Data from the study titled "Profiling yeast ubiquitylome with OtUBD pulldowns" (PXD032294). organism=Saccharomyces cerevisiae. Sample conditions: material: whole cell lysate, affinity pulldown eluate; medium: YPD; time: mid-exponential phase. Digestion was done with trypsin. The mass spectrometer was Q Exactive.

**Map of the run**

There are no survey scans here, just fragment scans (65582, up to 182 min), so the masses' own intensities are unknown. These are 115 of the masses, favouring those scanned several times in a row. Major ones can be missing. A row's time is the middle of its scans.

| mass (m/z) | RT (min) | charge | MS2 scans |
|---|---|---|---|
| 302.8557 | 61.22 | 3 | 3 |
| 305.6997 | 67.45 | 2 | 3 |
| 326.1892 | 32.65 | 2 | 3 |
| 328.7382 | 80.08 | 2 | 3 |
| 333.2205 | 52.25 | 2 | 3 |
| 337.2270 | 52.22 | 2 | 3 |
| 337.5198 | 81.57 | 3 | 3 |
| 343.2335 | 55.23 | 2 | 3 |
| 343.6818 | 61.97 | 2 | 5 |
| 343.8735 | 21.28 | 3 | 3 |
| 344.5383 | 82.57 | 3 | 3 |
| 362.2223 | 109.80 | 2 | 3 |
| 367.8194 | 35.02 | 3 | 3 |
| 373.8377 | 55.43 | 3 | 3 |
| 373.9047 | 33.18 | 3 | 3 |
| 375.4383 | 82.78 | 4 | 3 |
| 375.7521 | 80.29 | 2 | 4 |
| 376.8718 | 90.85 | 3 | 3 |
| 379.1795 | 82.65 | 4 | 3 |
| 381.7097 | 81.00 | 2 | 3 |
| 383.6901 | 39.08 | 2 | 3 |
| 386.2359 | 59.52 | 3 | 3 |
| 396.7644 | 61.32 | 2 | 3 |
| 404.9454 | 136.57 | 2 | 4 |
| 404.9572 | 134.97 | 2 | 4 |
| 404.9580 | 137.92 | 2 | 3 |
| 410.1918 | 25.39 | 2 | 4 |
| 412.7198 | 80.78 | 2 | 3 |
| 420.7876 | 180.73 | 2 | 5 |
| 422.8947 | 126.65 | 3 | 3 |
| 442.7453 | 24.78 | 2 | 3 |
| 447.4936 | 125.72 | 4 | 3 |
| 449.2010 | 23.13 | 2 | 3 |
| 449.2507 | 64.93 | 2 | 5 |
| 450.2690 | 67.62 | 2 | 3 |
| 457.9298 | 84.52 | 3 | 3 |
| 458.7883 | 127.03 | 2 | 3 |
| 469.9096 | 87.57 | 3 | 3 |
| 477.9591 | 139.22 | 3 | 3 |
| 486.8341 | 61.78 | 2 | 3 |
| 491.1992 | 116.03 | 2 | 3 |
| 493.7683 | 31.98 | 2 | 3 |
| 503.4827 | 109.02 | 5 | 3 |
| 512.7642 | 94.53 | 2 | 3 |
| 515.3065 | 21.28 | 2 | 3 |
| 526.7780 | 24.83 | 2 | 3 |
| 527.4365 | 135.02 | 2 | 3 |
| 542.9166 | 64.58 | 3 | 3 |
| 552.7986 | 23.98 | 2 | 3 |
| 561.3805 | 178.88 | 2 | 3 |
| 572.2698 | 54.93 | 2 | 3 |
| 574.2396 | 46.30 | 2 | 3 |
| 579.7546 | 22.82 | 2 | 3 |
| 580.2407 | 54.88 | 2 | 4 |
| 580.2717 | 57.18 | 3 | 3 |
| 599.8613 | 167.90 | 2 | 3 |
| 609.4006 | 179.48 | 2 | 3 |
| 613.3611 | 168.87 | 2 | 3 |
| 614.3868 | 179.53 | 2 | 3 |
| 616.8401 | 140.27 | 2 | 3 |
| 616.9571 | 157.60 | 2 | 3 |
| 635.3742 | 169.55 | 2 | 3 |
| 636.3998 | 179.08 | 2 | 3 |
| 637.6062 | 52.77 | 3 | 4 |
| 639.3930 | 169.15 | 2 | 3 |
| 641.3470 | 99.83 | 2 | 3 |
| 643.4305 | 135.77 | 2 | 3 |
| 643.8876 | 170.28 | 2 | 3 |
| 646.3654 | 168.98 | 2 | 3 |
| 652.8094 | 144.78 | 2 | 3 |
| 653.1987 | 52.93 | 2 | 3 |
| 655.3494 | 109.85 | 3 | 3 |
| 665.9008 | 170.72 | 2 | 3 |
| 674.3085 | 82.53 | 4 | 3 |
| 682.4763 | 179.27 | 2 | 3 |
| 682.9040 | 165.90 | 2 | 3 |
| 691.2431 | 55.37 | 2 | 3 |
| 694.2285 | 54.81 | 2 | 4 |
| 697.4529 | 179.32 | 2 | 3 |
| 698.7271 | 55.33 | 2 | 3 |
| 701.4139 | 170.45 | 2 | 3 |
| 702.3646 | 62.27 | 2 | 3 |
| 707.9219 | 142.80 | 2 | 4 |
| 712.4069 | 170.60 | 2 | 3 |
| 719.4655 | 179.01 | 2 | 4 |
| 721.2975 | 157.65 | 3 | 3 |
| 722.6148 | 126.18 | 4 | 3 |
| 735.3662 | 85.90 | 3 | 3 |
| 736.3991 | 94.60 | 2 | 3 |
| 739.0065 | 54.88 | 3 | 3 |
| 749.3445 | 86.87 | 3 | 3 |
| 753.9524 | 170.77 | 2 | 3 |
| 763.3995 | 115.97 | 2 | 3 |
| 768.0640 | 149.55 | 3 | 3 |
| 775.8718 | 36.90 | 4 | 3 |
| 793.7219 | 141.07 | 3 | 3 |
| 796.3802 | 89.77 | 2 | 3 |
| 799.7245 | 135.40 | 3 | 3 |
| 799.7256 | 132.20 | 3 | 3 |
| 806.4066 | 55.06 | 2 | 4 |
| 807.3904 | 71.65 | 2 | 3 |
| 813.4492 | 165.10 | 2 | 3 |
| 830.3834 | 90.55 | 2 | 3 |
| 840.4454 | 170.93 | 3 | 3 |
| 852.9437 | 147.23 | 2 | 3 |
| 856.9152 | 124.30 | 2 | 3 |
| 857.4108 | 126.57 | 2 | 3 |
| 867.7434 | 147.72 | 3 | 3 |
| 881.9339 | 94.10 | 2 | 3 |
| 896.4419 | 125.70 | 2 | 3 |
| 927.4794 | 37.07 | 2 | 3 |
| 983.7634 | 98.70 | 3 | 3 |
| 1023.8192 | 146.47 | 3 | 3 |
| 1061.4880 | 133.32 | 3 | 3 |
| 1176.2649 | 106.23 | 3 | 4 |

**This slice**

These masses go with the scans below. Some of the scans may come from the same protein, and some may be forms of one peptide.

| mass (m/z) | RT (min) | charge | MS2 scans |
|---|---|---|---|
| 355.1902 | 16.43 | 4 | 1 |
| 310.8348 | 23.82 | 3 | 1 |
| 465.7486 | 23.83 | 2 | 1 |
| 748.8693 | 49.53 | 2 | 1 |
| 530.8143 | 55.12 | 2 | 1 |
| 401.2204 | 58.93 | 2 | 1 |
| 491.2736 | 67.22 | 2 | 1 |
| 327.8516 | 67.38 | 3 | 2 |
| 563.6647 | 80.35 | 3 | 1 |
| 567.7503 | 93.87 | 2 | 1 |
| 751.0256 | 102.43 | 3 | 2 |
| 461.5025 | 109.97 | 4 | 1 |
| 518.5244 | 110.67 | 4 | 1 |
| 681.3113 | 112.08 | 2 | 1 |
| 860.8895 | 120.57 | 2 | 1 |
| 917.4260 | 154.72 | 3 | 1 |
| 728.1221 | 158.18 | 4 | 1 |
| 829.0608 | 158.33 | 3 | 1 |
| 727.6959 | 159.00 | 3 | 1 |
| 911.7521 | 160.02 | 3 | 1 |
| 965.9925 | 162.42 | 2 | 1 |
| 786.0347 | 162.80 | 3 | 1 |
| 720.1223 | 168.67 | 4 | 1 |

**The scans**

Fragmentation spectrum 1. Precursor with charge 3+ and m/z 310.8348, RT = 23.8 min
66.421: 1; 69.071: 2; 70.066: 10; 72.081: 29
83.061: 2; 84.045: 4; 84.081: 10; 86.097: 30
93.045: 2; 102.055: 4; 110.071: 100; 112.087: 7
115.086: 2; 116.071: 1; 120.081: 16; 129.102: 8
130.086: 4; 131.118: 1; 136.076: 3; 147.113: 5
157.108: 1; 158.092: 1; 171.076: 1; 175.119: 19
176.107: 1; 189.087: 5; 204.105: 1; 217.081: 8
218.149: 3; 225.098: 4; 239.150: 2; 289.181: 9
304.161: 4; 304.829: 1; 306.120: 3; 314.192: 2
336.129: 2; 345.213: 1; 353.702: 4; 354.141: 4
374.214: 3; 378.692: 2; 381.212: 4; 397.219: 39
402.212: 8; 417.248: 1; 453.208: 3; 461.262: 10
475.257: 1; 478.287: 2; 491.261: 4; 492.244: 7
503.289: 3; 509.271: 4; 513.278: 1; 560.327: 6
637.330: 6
Peak assignments:
- y(1) +R, 175.119
- y(3) +FR, 478.287
- y(4)^2 +V, 289.181
- y(5)^2 +E, 353.702
- y(6)^2 +S, 397.219
- b(2) +HS, 225.098
- b(3) +E, 354.141
- b(4) +V, 453.208
- b(6)^2 +FR, 378.692
- y(1)-H2O, 157.108
- y(1)-NH3, 158.092
- y(2)-NH3, 314.192
- y(3)-NH3, 461.262
- y(4)-NH3, 560.327
- b(3)-H2O, 336.129
- p-H2O^3, 304.829
- internal SE-CO, 189.087
- internal SE, 217.081
- immonium V, 72.081
- immonium E-H2O, 84.045
- immonium E, 102.055
- immonium H, 110.071
- immonium R-NH3, 112.087
- immonium F, 120.081
Best match: HSEVFRR
Match probability: 0.99
Source protein: Vacuolar transporter chaperone complex subunit 4 (VTC4, P47075)

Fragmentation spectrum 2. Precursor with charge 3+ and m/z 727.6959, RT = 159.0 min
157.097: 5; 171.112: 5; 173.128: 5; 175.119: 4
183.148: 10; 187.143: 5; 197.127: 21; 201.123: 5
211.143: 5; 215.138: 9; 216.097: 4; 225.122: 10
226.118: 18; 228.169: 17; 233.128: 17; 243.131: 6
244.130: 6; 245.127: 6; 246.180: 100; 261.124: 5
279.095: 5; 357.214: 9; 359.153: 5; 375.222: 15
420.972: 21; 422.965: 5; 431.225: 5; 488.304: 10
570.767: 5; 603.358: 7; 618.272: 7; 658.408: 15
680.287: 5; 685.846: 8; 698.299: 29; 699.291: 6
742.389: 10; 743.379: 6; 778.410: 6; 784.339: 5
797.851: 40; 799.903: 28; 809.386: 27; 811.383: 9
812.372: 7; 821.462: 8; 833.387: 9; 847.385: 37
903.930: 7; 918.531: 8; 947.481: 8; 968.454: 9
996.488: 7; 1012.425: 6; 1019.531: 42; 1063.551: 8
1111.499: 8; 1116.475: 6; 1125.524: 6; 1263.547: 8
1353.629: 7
Peak assignments:
- y(2) +VK, 246.180
- y(3) +E, 375.222
- y(4) +L, 488.304
- y(6) +AV, 658.408
- y(7) +Y, 821.462
- y(8) +P, 918.531
- y(11)^2 +C(+45.99)RF, 685.846
- y(12)^2 +I, 742.389
- y(13)^2 +D, 799.903
- b(2) +(-17.03)-QL, 225.122
- b(6), 698.299
- b(7) +I, 811.383
- b(9) +C(+45.99)R, 1116.475
- b(10) +F, 1263.547
- b(13)^2 +PYA, 797.851
- b(14)^2 +V, 847.385
- b(15)^2 +L, 903.930
- b(16)^2 +E, 968.454
- y(2)-H2O, 228.169
- y(3)-H2O, 357.214
- b(6)-H2O, 680.287
- a(2), 197.127
- internal AV, 171.112
- internal LE-CO, 215.138
- internal PY-CO, 233.128
- internal LE, 243.131
- internal DK, 244.130
- internal FP, 245.127
- internal PY, 261.124
- internal DDK, 359.153
- internal PYAV, 431.225
Best match: (-17.03)-QLDDKDIC(+45.99)RFPYAVLEVK
Match probability: 0.99
Source protein: Vacuolar transporter chaperone complex subunit 4 (VTC4, P47075)

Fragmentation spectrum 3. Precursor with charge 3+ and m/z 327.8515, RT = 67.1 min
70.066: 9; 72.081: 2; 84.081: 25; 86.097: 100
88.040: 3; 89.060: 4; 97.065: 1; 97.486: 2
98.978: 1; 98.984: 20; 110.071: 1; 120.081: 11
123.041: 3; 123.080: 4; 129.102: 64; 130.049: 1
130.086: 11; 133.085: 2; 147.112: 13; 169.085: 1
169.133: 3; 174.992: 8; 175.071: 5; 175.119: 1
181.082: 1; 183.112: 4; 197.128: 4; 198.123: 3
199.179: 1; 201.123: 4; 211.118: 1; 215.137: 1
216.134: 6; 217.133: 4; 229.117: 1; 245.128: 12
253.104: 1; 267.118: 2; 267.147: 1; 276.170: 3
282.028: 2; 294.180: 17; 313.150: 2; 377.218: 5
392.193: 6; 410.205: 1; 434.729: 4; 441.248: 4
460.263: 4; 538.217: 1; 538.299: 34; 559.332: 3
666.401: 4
Peak assignments:
- y(1) +K, 147.112
- y(2) +F, 294.180
- y(3) +F, 441.248
- y(4) +P, 538.299
- y(6)^2 +SK, 377.218
- y(7)^2 +D, 434.729
- b(2) +LD, 229.117
- y(1)-H2O, 129.102
- y(1)-NH3, 130.086
- y(2)-H2O, 276.170
- a(2), 201.123
- internal SK-H2O, 198.123
- internal SK, 216.134
- internal PF-CO, 217.133
- internal PF, 245.128
- internal PFF, 392.193
- immonium P, 70.066
- immonium K-NH3, 84.081
- immonium L/I, 86.097
- immonium D, 88.040
- immonium F, 120.081
Best match: LDSKPFFK
Match probability: 0.99
Source protein: Vacuolar transporter chaperone complex subunit 4 (VTC4, P47075)

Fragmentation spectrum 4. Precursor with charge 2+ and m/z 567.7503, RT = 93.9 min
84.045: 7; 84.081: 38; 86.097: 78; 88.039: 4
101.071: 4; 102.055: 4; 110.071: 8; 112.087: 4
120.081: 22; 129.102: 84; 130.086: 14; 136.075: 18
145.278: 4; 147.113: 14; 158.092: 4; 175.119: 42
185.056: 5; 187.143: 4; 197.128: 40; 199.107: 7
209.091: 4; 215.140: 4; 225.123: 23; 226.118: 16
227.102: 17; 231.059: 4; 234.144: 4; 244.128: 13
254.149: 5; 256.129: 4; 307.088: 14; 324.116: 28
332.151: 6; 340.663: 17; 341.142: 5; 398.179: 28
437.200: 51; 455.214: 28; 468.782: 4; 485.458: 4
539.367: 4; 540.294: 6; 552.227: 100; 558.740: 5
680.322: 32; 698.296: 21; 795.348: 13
Peak assignments:
- y(1) +R, 175.119
- y(2) +C(+45.99), 324.116
- y(3) +I, 437.200
- y(4) +D, 552.227
- y(5) +K, 680.322
- y(5)^2, 340.663
- y(6) +D, 795.348
- y(6)^2, 398.179
- b(2) +(-17.03)-QL, 225.123
- b(6), 698.296
- y(1)-NH3, 158.092
- y(2)-NH3, 307.088
- y(5)-NH3^2, 332.151
- b(6)-NH3^2, 341.142
- a(1), 84.045
- a(2), 197.128
- p-H2O^2, 558.740
- internal DD, 231.059
- internal DK, 244.128
- immonium K-NH3, 84.081
- immonium L/I, 86.097
- immonium D, 88.039
- immonium Q, 101.071
- immonium R-NH3, 112.087
Best match: (-17.03)-QLDDKDIC(+45.99)R
Match probability: 0.99
Source protein: Vacuolar transporter chaperone complex subunit 4 (VTC4, P47075)

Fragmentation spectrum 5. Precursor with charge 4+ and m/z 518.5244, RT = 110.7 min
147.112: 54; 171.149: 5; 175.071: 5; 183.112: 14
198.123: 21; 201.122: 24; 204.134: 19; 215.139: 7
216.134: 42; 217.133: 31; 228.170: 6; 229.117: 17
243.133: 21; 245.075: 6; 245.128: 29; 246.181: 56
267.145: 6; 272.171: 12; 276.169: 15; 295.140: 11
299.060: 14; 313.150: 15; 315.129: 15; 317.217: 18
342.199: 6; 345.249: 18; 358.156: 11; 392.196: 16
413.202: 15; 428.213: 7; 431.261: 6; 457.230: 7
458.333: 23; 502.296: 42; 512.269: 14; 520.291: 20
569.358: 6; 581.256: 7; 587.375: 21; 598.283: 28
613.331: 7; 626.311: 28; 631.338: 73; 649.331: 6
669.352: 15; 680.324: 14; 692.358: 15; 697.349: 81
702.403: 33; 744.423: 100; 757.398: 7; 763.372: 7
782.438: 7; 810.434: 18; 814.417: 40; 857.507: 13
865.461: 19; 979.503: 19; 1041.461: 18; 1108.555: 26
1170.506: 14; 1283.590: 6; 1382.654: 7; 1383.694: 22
Relative to scan 3, the neutral mass is about 1089.54 Da heavier. The peaks in common include scan 3's b(2) and y(1). Moved by the same mass: scan 3's y(2) to 1383.694 (y(11) here).
Peak assignments:
- y(1) +K, 147.112
- y(2) +V, 246.181
- y(3) +V, 345.249
- y(4) +L, 458.333
- y(5) +E, 587.375
- y(6) +D, 702.403
- y(7) +Y, 865.461
- y(8) +N, 979.503
- y(9) +E, 1108.555
- y(11) +FK, 1383.694
- y(11)^2, 692.358
- y(13)^2 +PF, 814.417
- b(2) +LD, 229.117
- b(11)^3, 457.230
- y(2)-H2O, 228.170
- y(5)-H2O, 569.358
- a(2), 201.122
- internal ELV, 342.199
- internal PFF, 392.196
- internal DSKP, 428.213
- internal KPFF, 520.291
- internal PFFKE, 649.331
- internal PFFKEN, 763.372
Best match: LDSKPFFKENYDELVVK
Match probability: 0.99
Source protein: Vacuolar transporter chaperone complex subunit 4 (VTC4, P47075)

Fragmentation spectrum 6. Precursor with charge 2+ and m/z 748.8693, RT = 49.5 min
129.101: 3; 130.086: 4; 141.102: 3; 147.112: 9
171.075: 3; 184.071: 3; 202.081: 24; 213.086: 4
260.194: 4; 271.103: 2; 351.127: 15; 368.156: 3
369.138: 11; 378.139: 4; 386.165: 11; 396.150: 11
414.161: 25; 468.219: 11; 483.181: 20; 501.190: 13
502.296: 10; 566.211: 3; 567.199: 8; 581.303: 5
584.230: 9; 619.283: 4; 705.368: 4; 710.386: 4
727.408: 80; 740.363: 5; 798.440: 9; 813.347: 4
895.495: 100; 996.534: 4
Peak assignments:
- y(1) +K, 147.112
- y(2) +I, 260.194
- y(4) +NQ, 502.296
- y(6) +PQ, 727.408
- y(7) +A, 798.440
- y(8) +P, 895.495
- y(9) +T, 996.534
- b(2) +(-17.03)-QT, 213.086
- b(4) +SN, 414.161
- b(5) +S, 501.190
- y(1)-H2O, 129.101
- y(1)-NH3, 130.086
- y(6)-NH3, 710.386
- b(4)-H2O, 396.150
- b(5)-H2O, 483.181
- b(6)-H2O, 584.230
- a(4), 386.165
- p-NH3^2, 740.363
- internal SN-H2O, 184.071
- internal SN, 202.081
- internal PQNQ, 468.219
- internal PQNQI, 581.303
Best match: (-17.03)-QTSNSTPAPQNQIK
Match probability: 0.99
Source protein: Vesicle-associated membrane protein-associated protein SCS2 (SCS2, P40075)

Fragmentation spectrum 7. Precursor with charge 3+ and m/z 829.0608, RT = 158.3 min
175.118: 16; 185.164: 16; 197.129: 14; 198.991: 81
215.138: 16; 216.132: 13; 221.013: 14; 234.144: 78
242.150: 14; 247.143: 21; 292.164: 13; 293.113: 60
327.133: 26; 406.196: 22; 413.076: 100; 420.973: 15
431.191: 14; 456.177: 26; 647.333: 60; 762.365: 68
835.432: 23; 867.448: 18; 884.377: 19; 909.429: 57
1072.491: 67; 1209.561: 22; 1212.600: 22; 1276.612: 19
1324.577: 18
Peak assignments:
- y(2) +SK, 234.144
- y(6), 647.333
- y(7) +N(+0.98), 762.365
- y(8) +F, 909.429
- y(9) +Y, 1072.491
- y(11) +DH, 1324.577
- b(2) +KY, 292.164
- b(10), 1276.612
- y(2)-H2O, 216.132
- internal QI, 242.150
- internal YE, 293.113
- internal YY, 327.133
- internal YEI, 406.196
- internal YYE, 456.177
Best match: KYYEIVAFFDHYFN(+0.98)GDQISK
Match probability: 0.90
Source protein: Vacuolar transporter chaperone complex subunit 4 (VTC4, P47075)

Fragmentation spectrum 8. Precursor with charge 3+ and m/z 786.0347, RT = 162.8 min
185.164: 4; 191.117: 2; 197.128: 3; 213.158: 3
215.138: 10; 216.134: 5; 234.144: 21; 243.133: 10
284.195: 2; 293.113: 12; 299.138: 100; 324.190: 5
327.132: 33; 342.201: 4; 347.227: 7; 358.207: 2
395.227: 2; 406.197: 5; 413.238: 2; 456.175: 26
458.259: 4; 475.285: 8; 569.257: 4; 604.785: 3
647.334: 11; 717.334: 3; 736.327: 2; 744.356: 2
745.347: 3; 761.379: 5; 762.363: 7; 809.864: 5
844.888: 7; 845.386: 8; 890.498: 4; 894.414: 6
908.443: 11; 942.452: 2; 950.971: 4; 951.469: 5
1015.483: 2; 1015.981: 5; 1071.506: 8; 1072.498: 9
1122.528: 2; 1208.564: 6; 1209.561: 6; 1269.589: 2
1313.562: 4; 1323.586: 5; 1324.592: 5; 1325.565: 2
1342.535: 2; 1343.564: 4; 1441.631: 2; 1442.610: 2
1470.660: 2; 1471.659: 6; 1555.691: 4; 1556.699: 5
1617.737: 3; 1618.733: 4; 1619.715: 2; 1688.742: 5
Peak assignments:
- y(2) +SK, 234.144
- y(3) +I, 347.227
- y(4) +Q, 475.285
- y(6) +GD, 647.334
- y(7) +N, 761.379
- y(8) +F, 908.443
- y(9) +Y, 1071.506
- y(10) +H, 1208.564
- y(10)^2, 604.785
- y(11) +D, 1323.586
- y(12) +F, 1470.660
- y(13) +F, 1617.737
- y(14)^2 +A, 844.888
- y(15)^2 +V, 894.414
- y(17)^2 +EI, 1015.483
- b(2) +YY, 327.132
- b(3) +E, 456.175
- b(4) +I, 569.257
- y(2)-H2O, 216.134
- y(4)-NH3, 458.259
- y(7)-NH3, 744.356
- y(16)-NH3^2, 942.452
- a(2), 299.138
- internal IV-CO, 185.164
- internal IV, 213.158
- internal EI-CO, 215.138
- internal EI, 243.133
- internal IVA, 284.195
- internal YE, 293.113
- internal EIV-H2O, 324.190
- internal EIV, 342.201
- internal YEI, 406.197
- internal EIVA, 413.238
- y(14)^2 isotope, 845.386
- y(10) isotope, 1209.561
- y(11) isotope, 1324.592
- y(13) isotope, 1618.733
Best match: YYEIVAFFDHYFNGDQISK
Match probability: 0.99
Source protein: Vacuolar transporter chaperone complex subunit 4 (VTC4, P47075)

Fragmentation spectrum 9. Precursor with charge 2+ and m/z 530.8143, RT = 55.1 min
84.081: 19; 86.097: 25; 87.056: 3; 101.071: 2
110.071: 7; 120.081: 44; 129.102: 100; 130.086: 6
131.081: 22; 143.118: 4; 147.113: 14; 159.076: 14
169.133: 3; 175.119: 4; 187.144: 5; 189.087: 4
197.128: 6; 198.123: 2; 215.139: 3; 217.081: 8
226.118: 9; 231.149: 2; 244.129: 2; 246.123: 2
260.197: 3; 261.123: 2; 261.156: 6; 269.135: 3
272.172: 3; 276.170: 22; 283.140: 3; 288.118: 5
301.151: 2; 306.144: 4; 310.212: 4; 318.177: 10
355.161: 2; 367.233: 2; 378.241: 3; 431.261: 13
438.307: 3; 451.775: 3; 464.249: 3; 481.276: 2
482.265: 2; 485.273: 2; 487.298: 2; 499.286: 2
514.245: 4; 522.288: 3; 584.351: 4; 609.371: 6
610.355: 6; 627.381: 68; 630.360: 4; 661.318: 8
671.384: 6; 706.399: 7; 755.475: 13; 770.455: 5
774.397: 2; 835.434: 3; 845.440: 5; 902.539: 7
Peak assignments:
- y(1) +K, 147.113
- y(2) +N, 261.156
- y(3) +G, 318.177
- y(4) +L, 431.261
- y(6) +PV, 627.381
- y(7) +K, 755.475
- y(7)^2, 378.241
- y(8) +F, 902.539
- y(8)^2, 451.775
- y(9)^2 +A, 487.298
- b(2) +SA, 159.076
- b(3) +F, 306.144
- b(6) +KPV, 630.360
- y(1)-H2O, 129.102
- y(1)-NH3, 130.086
- y(2)-NH3, 244.129
- y(3)-NH3, 301.151
- y(6)-NH3, 610.355
- a(2), 131.081
- internal PV-CO, 169.133
- internal PV, 197.128
- internal FK, 276.170
- internal PVL, 310.212
- internal PVLG, 367.233
- internal KPVL, 438.307
- internal PVLGN, 481.276
- immonium K-NH3, 84.081
- immonium L/I, 86.097
- immonium N, 87.056
- immonium F, 120.081
Best match: SAFKPVLGNK
Match probability: 0.90
Source protein: ER membrane protein complex subunit 4 (EMC4, P53073)

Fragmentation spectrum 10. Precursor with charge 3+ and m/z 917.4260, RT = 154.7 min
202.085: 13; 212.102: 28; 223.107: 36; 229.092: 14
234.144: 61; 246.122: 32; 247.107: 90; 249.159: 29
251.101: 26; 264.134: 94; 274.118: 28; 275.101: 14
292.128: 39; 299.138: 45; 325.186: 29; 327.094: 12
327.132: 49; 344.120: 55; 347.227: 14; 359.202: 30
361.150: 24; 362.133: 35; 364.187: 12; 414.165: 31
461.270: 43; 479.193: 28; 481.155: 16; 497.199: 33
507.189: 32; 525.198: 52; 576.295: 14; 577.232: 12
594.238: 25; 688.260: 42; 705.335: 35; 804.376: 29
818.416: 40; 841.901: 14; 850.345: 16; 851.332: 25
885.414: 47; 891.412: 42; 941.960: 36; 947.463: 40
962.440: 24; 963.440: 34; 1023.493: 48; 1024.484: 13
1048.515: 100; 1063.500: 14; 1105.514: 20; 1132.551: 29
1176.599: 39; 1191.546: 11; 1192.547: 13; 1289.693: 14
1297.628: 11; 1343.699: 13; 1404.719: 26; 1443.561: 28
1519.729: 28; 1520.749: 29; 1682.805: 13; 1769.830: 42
Peak assignments:
- y(2) +SK, 234.144
- y(3) +L, 347.227
- y(4) +N, 461.270
- y(5) +D, 576.295
- y(6) +E, 705.335
- y(7) +L, 818.416
- y(8) +E, 947.463
- y(9) +T, 1048.515
- y(10) +K, 1176.599
- y(11) +L, 1289.693
- y(12) +D, 1404.719
- y(13) +D, 1519.729
- y(14) +Y, 1682.805
- y(14)^2, 841.901
- y(15) +S, 1769.830
- y(15)^2, 885.414
- y(16)^2 +I, 941.960
- y(17)^2 +Y, 1023.493
- b(2) +QY, 292.128
- b(2)-H2O, 274.118
- b(2)-NH3, 275.101
- b(3)-H2O, 361.150
- b(3)-NH3, 362.133
- b(4)-NH3, 525.198
- b(5)-NH3, 688.260
- b(6)-H2O, 850.345
- b(11)-H2O, 1443.561
- a(2), 264.134
- internal YS-CO, 223.107
- internal YS, 251.101
- internal YY-CO, 299.138
- internal YY, 327.132
- internal YIS, 364.187
- internal YSY, 414.165
- internal SYDD, 481.155
Best match: QYSYYYISYDDLKTELEDNLSK
Match probability: 0.99
Source protein: Vacuolar transporter chaperone complex subunit 4 (VTC4, P47075)

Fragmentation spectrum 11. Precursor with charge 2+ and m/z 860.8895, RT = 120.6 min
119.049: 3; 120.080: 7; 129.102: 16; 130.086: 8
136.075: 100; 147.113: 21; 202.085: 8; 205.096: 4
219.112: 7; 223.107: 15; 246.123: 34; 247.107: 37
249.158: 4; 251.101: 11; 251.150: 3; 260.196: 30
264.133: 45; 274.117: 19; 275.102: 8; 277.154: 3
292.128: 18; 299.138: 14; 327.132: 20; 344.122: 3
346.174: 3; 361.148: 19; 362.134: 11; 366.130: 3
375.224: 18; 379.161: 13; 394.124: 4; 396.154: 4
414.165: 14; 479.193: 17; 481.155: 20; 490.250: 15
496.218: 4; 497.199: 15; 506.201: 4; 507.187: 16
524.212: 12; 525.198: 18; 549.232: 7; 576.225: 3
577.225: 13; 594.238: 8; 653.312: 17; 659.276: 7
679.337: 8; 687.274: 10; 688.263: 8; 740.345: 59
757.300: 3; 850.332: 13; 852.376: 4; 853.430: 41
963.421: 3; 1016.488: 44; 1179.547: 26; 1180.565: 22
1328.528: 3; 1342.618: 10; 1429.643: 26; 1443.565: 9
Against scan 10, this peptide measures about 1029.49 Da lighter. The peaks in common include scan 10's b(2). Shifted by that mass: scan 10's y(10) to 147.113 (y(1) here), y(11) to 260.196 (y(2) here), y(12) to 375.224 (y(3) here), y(13) to 490.250 (y(4) here), y(14) to 653.312 (y(5) here).
Peak assignments:
- y(1) +K, 147.113
- y(2) +L, 260.196
- y(3) +D, 375.224
- y(4) +D, 490.250
- y(5) +Y, 653.312
- y(6) +S, 740.345
- y(7) +I, 853.430
- y(8) +Y, 1016.488
- y(9) +Y, 1179.547
- y(10) +Y, 1342.618
- y(11) +S, 1429.643
- b(2) +QY, 292.128
- b(3) +S, 379.161
- y(1)-H2O, 129.102
- y(1)-NH3, 130.086
- b(2)-H2O, 274.117
- b(2)-NH3, 275.102
- b(3)-H2O, 361.148
- b(3)-NH3, 362.134
- b(4)-H2O, 524.212
- b(4)-NH3, 525.198
- b(5)-H2O, 687.274
- b(5)-NH3, 688.263
- b(6)-H2O, 850.332
- b(7)-H2O, 963.421
- b(11)-H2O, 1443.565
- a(2), 264.133
- p-NH3^2, 852.376
- internal YS-CO, 223.107
- internal YI-CO, 249.158
- internal YS, 251.101
- internal YI, 277.154
- internal YY-CO, 299.138
- internal YY, 327.132
- internal SYD, 366.130
- internal YDD, 394.124
- internal YSY-H2O, 396.154
- internal YSY, 414.165
- internal SYDD, 481.155
- internal YSYY, 577.225
- immonium Y, 136.075
Best match: QYSYYYISYDDLK
Match probability: 0.99
Source protein: Vacuolar transporter chaperone complex subunit 4 (VTC4, P47075)

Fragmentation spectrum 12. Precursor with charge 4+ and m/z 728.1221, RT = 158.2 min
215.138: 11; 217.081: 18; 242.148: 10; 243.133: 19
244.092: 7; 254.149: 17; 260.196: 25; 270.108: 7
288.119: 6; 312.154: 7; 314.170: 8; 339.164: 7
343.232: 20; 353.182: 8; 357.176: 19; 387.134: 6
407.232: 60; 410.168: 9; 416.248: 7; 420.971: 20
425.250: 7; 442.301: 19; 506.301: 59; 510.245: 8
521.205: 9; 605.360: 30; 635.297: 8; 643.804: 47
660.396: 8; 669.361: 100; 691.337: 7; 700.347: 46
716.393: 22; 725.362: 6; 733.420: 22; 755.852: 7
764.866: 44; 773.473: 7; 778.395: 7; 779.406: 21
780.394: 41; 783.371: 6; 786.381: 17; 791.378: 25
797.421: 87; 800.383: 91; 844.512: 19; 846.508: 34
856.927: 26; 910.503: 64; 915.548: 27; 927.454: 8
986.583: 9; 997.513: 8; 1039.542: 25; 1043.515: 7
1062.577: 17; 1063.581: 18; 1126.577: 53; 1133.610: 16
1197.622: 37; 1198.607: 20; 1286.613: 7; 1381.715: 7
Peak assignments:
- y(2) +LK, 260.196
- y(3) +M(+15.99), 407.232
- y(4) +V, 506.301
- y(5) +Y, 669.361
- y(6) +Q, 797.421
- y(7) +I, 910.503
- y(8) +E, 1039.542
- y(9) +S, 1126.577
- y(10) +A, 1197.622
- b(9), 1043.515
- b(11) +EN, 1286.613
- b(11)^2, 643.804
- b(12)^2 +L, 700.347
- b(13)^2 +E, 764.866
- b(13)^3, 510.245
- b(14)^2 +A, 800.383
- b(15)^2 +L, 856.927
- y(3)-CH4SO, 343.232
- y(4)-CH4SO, 442.301
- y(5)-CH4SO, 605.360
- y(6)-CH4SO, 733.420
- y(6)-NH3, 780.394
- y(7)-CH4SO, 846.508
- y(9)-CH4SO, 1062.577
- y(10)-CH4SO, 1133.610
- b(4)-H2O, 425.250
- b(7)-H2O, 783.371
- b(11)-NH3^2, 635.297
- b(12)-H2O^2, 691.337
- b(14)-H2O^2, 791.378
- b(17)-NH3^2, 927.454
- internal EI-CO, 215.138
- internal SE, 217.081
- internal IQ, 242.148
- internal EI, 243.133
- internal NE, 244.092
- internal ASE-H2O, 270.108
- internal ASE, 288.119
- internal LEA, 314.170
- internal NEI-H2O, 339.164
- internal NEI, 357.176
- y(9)-CH4SO isotope, 1063.581
Best match: EGKKPM(+15.99)NEIENLEALASEIQYVM(+15.99)LK
Match probability: 0.99
Source protein: Vacuolar transporter chaperone complex subunit 4 (VTC4, P47075)

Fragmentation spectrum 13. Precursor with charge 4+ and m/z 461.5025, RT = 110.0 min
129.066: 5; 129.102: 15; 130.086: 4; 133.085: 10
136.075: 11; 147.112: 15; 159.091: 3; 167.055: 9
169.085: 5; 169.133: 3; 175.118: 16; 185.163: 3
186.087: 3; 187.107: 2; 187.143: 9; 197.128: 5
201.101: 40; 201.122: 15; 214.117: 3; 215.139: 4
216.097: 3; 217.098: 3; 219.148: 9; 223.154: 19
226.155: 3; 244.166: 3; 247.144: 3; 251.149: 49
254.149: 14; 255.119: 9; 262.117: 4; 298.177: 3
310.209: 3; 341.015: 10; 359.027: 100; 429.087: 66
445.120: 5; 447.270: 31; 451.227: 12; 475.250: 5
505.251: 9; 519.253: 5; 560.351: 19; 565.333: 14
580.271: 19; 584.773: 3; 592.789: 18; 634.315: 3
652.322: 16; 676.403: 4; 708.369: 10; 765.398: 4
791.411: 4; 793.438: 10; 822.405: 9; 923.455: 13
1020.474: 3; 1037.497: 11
Peak assignments:
- y(1) +R, 175.118
- y(3) +FE, 451.227
- y(4) +E, 580.271
- y(5) +K, 708.369
- y(6) +N, 822.405
- y(7) +T, 923.455
- y(8) +N, 1037.497
- y(8)^2, 519.253
- y(9)^2 +F, 592.789
- b(2) +HL, 251.149
- b(4) +PV, 447.270
- b(5) +L, 560.351
- y(8)-NH3, 1020.474
- a(2), 223.154
- internal LPV, 310.209
Best match: HLPVLVFNTNKEFER
Match probability: 0.99
Source protein: Vacuolar transporter chaperone complex subunit 4 (VTC4, P47075)

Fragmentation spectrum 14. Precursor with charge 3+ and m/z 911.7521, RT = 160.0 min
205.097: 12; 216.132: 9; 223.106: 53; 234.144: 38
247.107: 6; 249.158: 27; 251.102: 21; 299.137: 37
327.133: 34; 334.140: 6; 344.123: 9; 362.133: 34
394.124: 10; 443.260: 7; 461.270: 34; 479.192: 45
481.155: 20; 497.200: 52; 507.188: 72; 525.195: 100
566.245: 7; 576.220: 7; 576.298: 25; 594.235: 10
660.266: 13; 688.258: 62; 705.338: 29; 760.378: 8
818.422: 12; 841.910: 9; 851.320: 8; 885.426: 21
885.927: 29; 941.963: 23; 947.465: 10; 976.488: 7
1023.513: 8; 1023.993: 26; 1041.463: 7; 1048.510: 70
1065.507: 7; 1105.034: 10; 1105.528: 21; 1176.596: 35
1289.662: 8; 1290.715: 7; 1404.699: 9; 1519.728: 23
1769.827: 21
Against scan 10, the neutral mass is about 17.02 Da lighter. The peaks in common include scan 10's y(8), y(9), y(10), y(13), y(14)^2, y(15), y(15)^2 and y(16)^2.
Peak assignments:
- y(2) +SK, 234.144
- y(4) +NL, 461.270
- y(5) +D, 576.298
- y(6) +E, 705.338
- y(7) +L, 818.422
- y(8) +E, 947.465
- y(9) +T, 1048.510
- y(10) +K, 1176.596
- y(13) +DDL, 1519.728
- y(13)^2, 760.378
- y(14)^2 +Y, 841.910
- y(15) +S, 1769.827
- y(15)^2, 885.426
- y(16)^2 +I, 941.963
- y(18)^2 +YY, 1105.034
- b(3) +(-17.03)-QYS, 362.133
- b(4) +Y, 525.195
- b(5) +Y, 688.258
- b(6) +Y, 851.320
- y(2)-H2O, 216.132
- y(4)-H2O, 443.260
- b(3)-H2O, 344.123
- b(4)-H2O, 507.188
- a(2), 247.107
- a(3), 334.140
- a(4), 497.200
- a(5), 660.266
- internal YS-CO, 223.106
- internal YS, 251.102
- internal YY-CO, 299.137
- internal YY, 327.133
- internal YDD, 394.124
- internal SYDD, 481.155
- y(15)^2 isotope, 885.927
- y(18)^2 isotope, 1105.528
Best match: (-17.03)-QYSYYYISYDDLKTELEDNLSK
Match probability: 0.99
Source protein: Vacuolar transporter chaperone complex subunit 4 (VTC4, P47075)

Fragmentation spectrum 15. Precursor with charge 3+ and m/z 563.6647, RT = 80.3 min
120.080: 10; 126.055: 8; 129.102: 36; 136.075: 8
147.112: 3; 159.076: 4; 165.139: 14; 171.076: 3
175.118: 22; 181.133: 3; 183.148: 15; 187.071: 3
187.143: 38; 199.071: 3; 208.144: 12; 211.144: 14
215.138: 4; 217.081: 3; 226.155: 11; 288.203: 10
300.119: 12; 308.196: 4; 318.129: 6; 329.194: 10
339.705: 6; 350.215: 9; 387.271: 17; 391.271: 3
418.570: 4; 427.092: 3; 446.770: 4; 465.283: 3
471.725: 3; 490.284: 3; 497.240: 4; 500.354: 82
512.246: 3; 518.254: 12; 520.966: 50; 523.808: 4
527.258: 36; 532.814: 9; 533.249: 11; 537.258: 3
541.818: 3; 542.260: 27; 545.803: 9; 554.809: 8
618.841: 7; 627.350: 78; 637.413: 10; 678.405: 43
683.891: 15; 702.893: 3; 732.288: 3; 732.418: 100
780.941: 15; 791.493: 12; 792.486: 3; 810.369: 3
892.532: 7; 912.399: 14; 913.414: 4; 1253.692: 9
Peak assignments:
- y(1) +R, 175.118
- y(3) +PG, 329.194
- y(6)^2 +ITR, 350.215
- y(11), 1253.692
- y(11)^2, 627.350
- y(12)^2 +L, 683.891
- y(13)^2 +P, 732.418
- y(14)^2 +P, 780.941
- y(14)^3, 520.966
- b(2) +KP, 226.155
- y(11)-NH3^2, 618.841
- b(2)-H2O, 208.144
- internal PPL, 308.196
Best match: KPPLPTNIEITRPGR
Match probability: 0.99
Source protein: Vacuolar transporter chaperone complex subunit 4 (VTC4, P47075)

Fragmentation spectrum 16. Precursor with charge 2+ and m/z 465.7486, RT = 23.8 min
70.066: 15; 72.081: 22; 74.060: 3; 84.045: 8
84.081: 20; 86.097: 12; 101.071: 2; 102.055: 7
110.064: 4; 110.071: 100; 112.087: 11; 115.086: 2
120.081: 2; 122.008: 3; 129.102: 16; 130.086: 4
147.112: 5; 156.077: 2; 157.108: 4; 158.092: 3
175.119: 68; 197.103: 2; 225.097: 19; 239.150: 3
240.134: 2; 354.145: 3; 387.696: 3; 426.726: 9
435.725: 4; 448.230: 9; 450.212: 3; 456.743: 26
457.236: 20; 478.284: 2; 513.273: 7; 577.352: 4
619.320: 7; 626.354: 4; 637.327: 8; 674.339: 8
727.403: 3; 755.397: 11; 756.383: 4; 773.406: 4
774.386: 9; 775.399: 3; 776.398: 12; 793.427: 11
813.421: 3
Same neutral mass as scan 1, in a different charge state and at about the same time. The peaks in common include that scan's b(2), b(3), y(1) and y(3).
Peak assignments:
- y(1) +R, 175.119
- y(3) +FR, 478.284
- y(4) +V, 577.352
- y(6) +SE, 793.427
- b(2) +HS, 225.097
- b(3) +E, 354.145
- b(6) +VFR, 756.383
- y(1)-H2O, 157.108
- y(1)-NH3, 158.092
- y(6)-NH3, 776.398
- a(2), 197.103
- p-H2O^2, 456.743
- p-NH3^2, 457.236
- immonium V, 72.081
- immonium E-H2O, 84.045
- immonium E, 102.055
- immonium H, 110.071
- immonium R-NH3, 112.087
- immonium F, 120.081
Best match: HSEVFRR
Match probability: 0.95
Source protein: Vacuolar transporter chaperone complex subunit 4 (VTC4, P47075)

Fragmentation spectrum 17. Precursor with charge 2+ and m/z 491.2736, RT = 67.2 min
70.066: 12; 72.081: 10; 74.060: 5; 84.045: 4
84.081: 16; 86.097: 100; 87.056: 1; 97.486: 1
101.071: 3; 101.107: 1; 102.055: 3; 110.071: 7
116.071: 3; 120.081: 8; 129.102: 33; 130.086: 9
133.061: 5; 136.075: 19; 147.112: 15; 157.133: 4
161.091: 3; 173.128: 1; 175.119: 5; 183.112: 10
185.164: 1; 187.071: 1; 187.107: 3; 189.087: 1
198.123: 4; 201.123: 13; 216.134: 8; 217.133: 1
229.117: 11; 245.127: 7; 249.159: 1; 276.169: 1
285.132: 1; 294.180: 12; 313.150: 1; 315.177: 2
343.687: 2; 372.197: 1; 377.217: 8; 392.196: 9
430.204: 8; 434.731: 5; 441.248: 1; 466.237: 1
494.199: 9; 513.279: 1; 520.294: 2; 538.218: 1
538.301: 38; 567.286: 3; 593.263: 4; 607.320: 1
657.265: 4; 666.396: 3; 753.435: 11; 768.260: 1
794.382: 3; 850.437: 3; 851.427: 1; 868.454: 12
Same neutral mass as scan 3, at another charge and at about the same time. Shared peaks include that scan's b(2), y(1), y(2), y(3), y(4), y(6)^2 and y(7)^2.
Peak assignments:
- y(1) +K, 147.112
- y(2) +F, 294.180
- y(3) +F, 441.248
- y(4) +P, 538.301
- y(5) +K, 666.396
- y(6)^2 +S, 377.217
- y(7) +D, 868.454
- y(7)^2, 434.731
- b(2) +LD, 229.117
- y(1)-H2O, 129.102
- y(1)-NH3, 130.086
- y(2)-H2O, 276.169
- y(4)-H2O, 520.294
- y(7)-H2O, 850.437
- y(7)-NH3, 851.427
- a(2), 201.123
- internal SK-H2O, 198.123
- internal SK, 216.134
- internal PF-CO, 217.133
- internal PF, 245.127
- internal PFF, 392.196
- immonium P, 70.066
- immonium K-NH3, 84.081
- immonium L/I, 86.097
- immonium K, 101.107
- immonium F, 120.081
Best match: LDSKPFFK
Match probability: 0.99
Source protein: Vacuolar transporter chaperone complex subunit 4 (VTC4, P47075)

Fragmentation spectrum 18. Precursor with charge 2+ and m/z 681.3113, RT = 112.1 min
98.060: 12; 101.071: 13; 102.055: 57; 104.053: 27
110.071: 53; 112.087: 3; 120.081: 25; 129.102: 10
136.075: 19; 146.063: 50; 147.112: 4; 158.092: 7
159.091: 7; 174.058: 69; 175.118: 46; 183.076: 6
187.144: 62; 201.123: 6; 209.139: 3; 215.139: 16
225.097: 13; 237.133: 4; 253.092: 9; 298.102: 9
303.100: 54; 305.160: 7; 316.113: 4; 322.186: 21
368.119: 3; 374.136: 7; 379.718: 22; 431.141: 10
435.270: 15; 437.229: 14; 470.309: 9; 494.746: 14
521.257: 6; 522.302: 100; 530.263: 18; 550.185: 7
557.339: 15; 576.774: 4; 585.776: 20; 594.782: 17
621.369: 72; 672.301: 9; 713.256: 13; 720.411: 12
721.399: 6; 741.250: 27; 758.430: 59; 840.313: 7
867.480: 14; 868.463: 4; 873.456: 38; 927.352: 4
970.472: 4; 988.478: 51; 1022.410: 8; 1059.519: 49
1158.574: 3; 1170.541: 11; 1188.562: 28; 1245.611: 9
Peak assignments:
- y(1) +R, 175.118
- y(2) +F, 322.186
- y(3) +L, 435.270
- y(4) +S, 522.302
- y(5) +V, 621.369
- y(6) +H, 758.430
- y(6)^2, 379.718
- y(7) +D, 873.456
- y(7)^2, 437.229
- y(8) +D, 988.478
- y(8)^2, 494.746
- y(9) +A, 1059.519
- y(9)^2, 530.263
- y(10) +E, 1188.562
- y(10)^2, 594.782
- b(1) +(+42.01)-M, 174.058
- b(2) +E, 303.100
- b(3) +A, 374.136
- b(6) +DDH, 741.250
- b(7) +V, 840.313
- b(8) +S, 927.352
- y(1)-NH3, 158.092
- y(2)-NH3, 305.160
- y(8)-H2O, 970.472
- y(9)-H2O^2, 521.257
- y(10)-H2O, 1170.541
- y(10)-H2O^2, 585.776
- a(1), 146.063
- a(6), 713.256
- p-H2O^2, 672.301
- internal SL, 201.123
- internal HV-CO, 209.139
- internal DH-CO, 225.097
- internal HV, 237.133
- internal DH, 253.092
- internal EAD-H2O, 298.102
- internal EAD, 316.113
- internal DDH, 368.119
- internal EADD, 431.141
- immonium E, 102.055
- immonium M, 104.053
- immonium H, 110.071
- immonium R-NH3, 112.087
- immonium F, 120.081
Best match: (+42.01)-MEADDHVSLFR
Match probability: 0.99
Source protein: Vacuolar protein sorting-associated protein 68 (VPS68, Q12016)

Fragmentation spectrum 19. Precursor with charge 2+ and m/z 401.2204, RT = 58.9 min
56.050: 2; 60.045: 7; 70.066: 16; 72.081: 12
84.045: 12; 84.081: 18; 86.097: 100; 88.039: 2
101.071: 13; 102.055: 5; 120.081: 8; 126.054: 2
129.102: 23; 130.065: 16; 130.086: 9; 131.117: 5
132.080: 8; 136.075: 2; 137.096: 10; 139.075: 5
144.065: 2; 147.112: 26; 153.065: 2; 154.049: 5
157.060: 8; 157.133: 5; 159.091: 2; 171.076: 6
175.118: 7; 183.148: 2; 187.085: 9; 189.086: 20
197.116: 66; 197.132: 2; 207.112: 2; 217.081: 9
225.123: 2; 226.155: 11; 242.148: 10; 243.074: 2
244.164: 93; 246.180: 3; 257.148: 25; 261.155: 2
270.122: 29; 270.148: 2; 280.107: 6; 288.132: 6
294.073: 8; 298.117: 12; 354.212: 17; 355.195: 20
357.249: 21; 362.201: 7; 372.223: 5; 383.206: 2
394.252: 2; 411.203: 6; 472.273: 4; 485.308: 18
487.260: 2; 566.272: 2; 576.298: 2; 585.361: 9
Peak assignments:
- y(1) +K, 147.112
- y(3) +PL, 357.249
- y(4) +D, 472.273
- y(5) +I, 585.361
- b(2) +SE, 217.081
- y(1)-H2O, 129.102
- y(1)-NH3, 130.086
- a(1), 60.045
- a(2), 189.086
- immonium P, 70.066
- immonium E-H2O, 84.045
- immonium K-NH3, 84.081
- immonium L/I, 86.097
- immonium D, 88.039
- immonium E, 102.055
Best match: SEIDPLK
Match probability: 0.85
Alternatives: SEIDLPK [0.10]
The order of two neighbouring residues is in doubt.
Source protein: DNA mismatch repair protein HSM3 (HSM3, P38348)

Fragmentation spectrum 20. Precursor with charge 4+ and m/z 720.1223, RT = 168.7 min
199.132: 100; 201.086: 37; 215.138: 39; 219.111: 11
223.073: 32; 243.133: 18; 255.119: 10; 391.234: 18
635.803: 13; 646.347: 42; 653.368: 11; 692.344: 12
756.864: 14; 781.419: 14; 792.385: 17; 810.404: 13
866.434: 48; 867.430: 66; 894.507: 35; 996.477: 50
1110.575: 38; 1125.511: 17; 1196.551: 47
Peak assignments:
- y(3) +MLK, 391.234
- y(5) +YV, 653.368
- y(6) +Q, 781.419
- y(7) +I, 894.507
- y(9) +SE, 1110.575
- b(11)^2, 635.803
- b(12)^2 +L, 692.344
- b(13)^2 +E, 756.864
- b(14)^2 +A, 792.385
Best match: EGKKPMNEIENLEALASEIQYVMLK
Match probability: 0.90
Source protein: Vacuolar transporter chaperone complex subunit 4 (VTC4, P47075)

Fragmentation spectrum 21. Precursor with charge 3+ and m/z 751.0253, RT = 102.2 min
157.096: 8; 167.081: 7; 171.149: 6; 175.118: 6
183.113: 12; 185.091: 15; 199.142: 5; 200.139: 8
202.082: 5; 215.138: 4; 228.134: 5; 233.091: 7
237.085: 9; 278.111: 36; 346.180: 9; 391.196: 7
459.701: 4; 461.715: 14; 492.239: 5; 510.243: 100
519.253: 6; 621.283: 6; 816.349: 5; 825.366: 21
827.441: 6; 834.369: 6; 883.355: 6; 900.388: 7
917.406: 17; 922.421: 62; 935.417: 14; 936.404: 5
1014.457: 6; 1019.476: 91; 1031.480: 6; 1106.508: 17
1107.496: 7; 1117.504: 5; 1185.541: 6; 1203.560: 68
Peak assignments:
- y(5), 492.239
- y(6) +E, 621.283
- y(8) +GF, 825.366
- y(9) +P, 922.421
- y(9)^2, 461.715
- y(10) +P, 1019.476
- y(10)^2, 510.243
- y(11) +S, 1106.508
- y(12) +P, 1203.560
- b(2) +YN, 278.111
- b(3) +I, 391.196
- b(4) +Q, 519.253
- b(7) +NSN, 834.369
- b(8) +T, 935.417
- y(12)-H2O, 1185.541
- b(8)-H2O, 917.406
- b(9)-NH3, 1031.480
- internal PS-CO, 157.096
- internal PS-H2O, 167.081
- internal PS, 185.091
- internal NI-CO, 200.139
- internal NS, 202.082
- internal TL, 215.138
- internal NI, 228.134
Best match: YNIQNSNTLPSPPGFEGNSSK
Match probability: 0.99
Source protein: ER membrane protein complex subunit 4 (EMC4, P53073)

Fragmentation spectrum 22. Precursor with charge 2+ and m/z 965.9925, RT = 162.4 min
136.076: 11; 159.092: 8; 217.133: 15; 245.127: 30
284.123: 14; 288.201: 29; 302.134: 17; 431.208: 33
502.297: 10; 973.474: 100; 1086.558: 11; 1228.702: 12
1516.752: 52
Peak assignments:
- y(2) +IR, 288.201
- y(4) +VD, 502.297
- y(8), 973.474
- y(9) +L, 1086.558
- y(12) +PFW, 1516.752
- b(3) +VDS, 302.134
- b(3)-H2O, 284.123
- internal PF-CO, 217.133
- internal PF, 245.127
- internal PFW, 431.208
- immonium W, 159.092
Best match: VDSIPFWLPQMDVDIR
Match probability: 0.90
Source protein: Vacuolar transporter chaperone complex subunit 4 (VTC4, P47075)

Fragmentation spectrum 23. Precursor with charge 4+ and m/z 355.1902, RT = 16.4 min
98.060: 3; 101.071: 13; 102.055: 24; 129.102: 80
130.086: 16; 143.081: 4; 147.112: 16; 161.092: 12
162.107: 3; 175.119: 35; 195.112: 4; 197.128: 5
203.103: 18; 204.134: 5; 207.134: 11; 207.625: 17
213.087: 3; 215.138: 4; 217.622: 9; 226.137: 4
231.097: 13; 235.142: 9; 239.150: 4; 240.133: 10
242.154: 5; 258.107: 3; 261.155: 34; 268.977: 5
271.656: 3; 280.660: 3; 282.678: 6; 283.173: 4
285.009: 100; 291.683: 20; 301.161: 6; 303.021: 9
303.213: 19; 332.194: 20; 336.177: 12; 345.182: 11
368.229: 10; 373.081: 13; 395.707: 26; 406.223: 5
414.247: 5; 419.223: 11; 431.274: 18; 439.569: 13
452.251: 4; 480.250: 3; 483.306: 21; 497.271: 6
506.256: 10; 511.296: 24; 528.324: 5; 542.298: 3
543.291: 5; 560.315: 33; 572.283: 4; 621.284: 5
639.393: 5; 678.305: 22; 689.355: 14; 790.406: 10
Peak assignments:
- y(1) +K, 147.112
- y(2) +G, 204.134
- y(3) +G, 261.155
- y(4) +A, 332.194
- y(5) +S, 419.223
- y(6) +S, 506.256
- y(7) +D, 621.284
- y(8) +G, 678.305
- y(14)^3, 439.569
- y(1)-H2O, 129.102
- y(1)-NH3, 130.086
- a(2), 161.092
Best match: TSGRPIKGDSSAGGK
Match probability: 0.99
Source protein: Vacuolar transporter chaperone complex subunit 4 (VTC4, P47075)

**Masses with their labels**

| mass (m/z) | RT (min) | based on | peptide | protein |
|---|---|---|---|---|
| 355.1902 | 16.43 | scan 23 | TSGRPIKGDSSAGGK | VTC4 |
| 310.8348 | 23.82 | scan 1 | HSEVFRR | VTC4 |
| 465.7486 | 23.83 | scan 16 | HSEVFRR | VTC4 |
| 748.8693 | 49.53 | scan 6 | (-17.03)-QTSNSTPAPQNQIK | SCS2 |
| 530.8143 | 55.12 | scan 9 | SAFKPVLGNK | EMC4 |
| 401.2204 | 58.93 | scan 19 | SEIDPLK | HSM3 |
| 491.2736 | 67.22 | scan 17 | LDSKPFFK | VTC4 |
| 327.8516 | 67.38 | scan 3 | LDSKPFFK | VTC4 |
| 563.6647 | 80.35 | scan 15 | KPPLPTNIEITRPGR | VTC4 |
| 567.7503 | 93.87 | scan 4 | (-17.03)-QLDDKDIC(+45.99)R | VTC4 |
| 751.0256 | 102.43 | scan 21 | YNIQNSNTLPSPPGFEGNSSK | EMC4 |
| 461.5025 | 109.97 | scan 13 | HLPVLVFNTNKEFER | VTC4 |
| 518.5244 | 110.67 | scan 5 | LDSKPFFKENYDELVVK | VTC4 |
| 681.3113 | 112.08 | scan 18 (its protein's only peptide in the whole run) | (+42.01)-MEADDHVSLFR | VPS68 (rests on one peptide) |
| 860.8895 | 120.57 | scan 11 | QYSYYYISYDDLK | VTC4 |
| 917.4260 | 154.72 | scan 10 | QYSYYYISYDDLKTELEDNLSK | VTC4 |
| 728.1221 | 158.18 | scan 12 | EGKKPM(+15.99)NEIENLEALASEIQYVM(+15.99)LK | VTC4 |
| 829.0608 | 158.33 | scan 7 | KYYEIVAFFDHYFN(+0.98)GDQISK | VTC4 |
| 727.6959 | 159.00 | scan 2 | (-17.03)-QLDDKDIC(+45.99)RFPYAVLEVK | VTC4 |
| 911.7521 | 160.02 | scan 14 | (-17.03)-QYSYYYISYDDLKTELEDNLSK | VTC4 |
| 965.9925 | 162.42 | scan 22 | VDSIPFWLPQMDVDIR | VTC4 |
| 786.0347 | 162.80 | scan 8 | YYEIVAFFDHYFNGDQISK | VTC4 |
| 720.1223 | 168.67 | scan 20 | EGKKPMNEIENLEALASEIQYVMLK | VTC4 |

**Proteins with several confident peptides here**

- Scans 1, 2, 3, 4, 5, 7, 8, 10, 11, 12, 13, 14, 15, 16, 17, 20, 22 and 23: 14 peptides of Vacuolar transporter chaperone complex subunit 4 (VTC4, P47075). These scans cover residues 14-35, 67-73, 150-166, 176-190, 218-232, 324-348, 411-428, 471-501 and 575-594 of its 721 residues.
- Scans 9 and 21: 2 peptides of ER membrane protein complex subunit 4 (EMC4, P53073). These scans cover residues 22-42 and 122-131 of its 190 residues.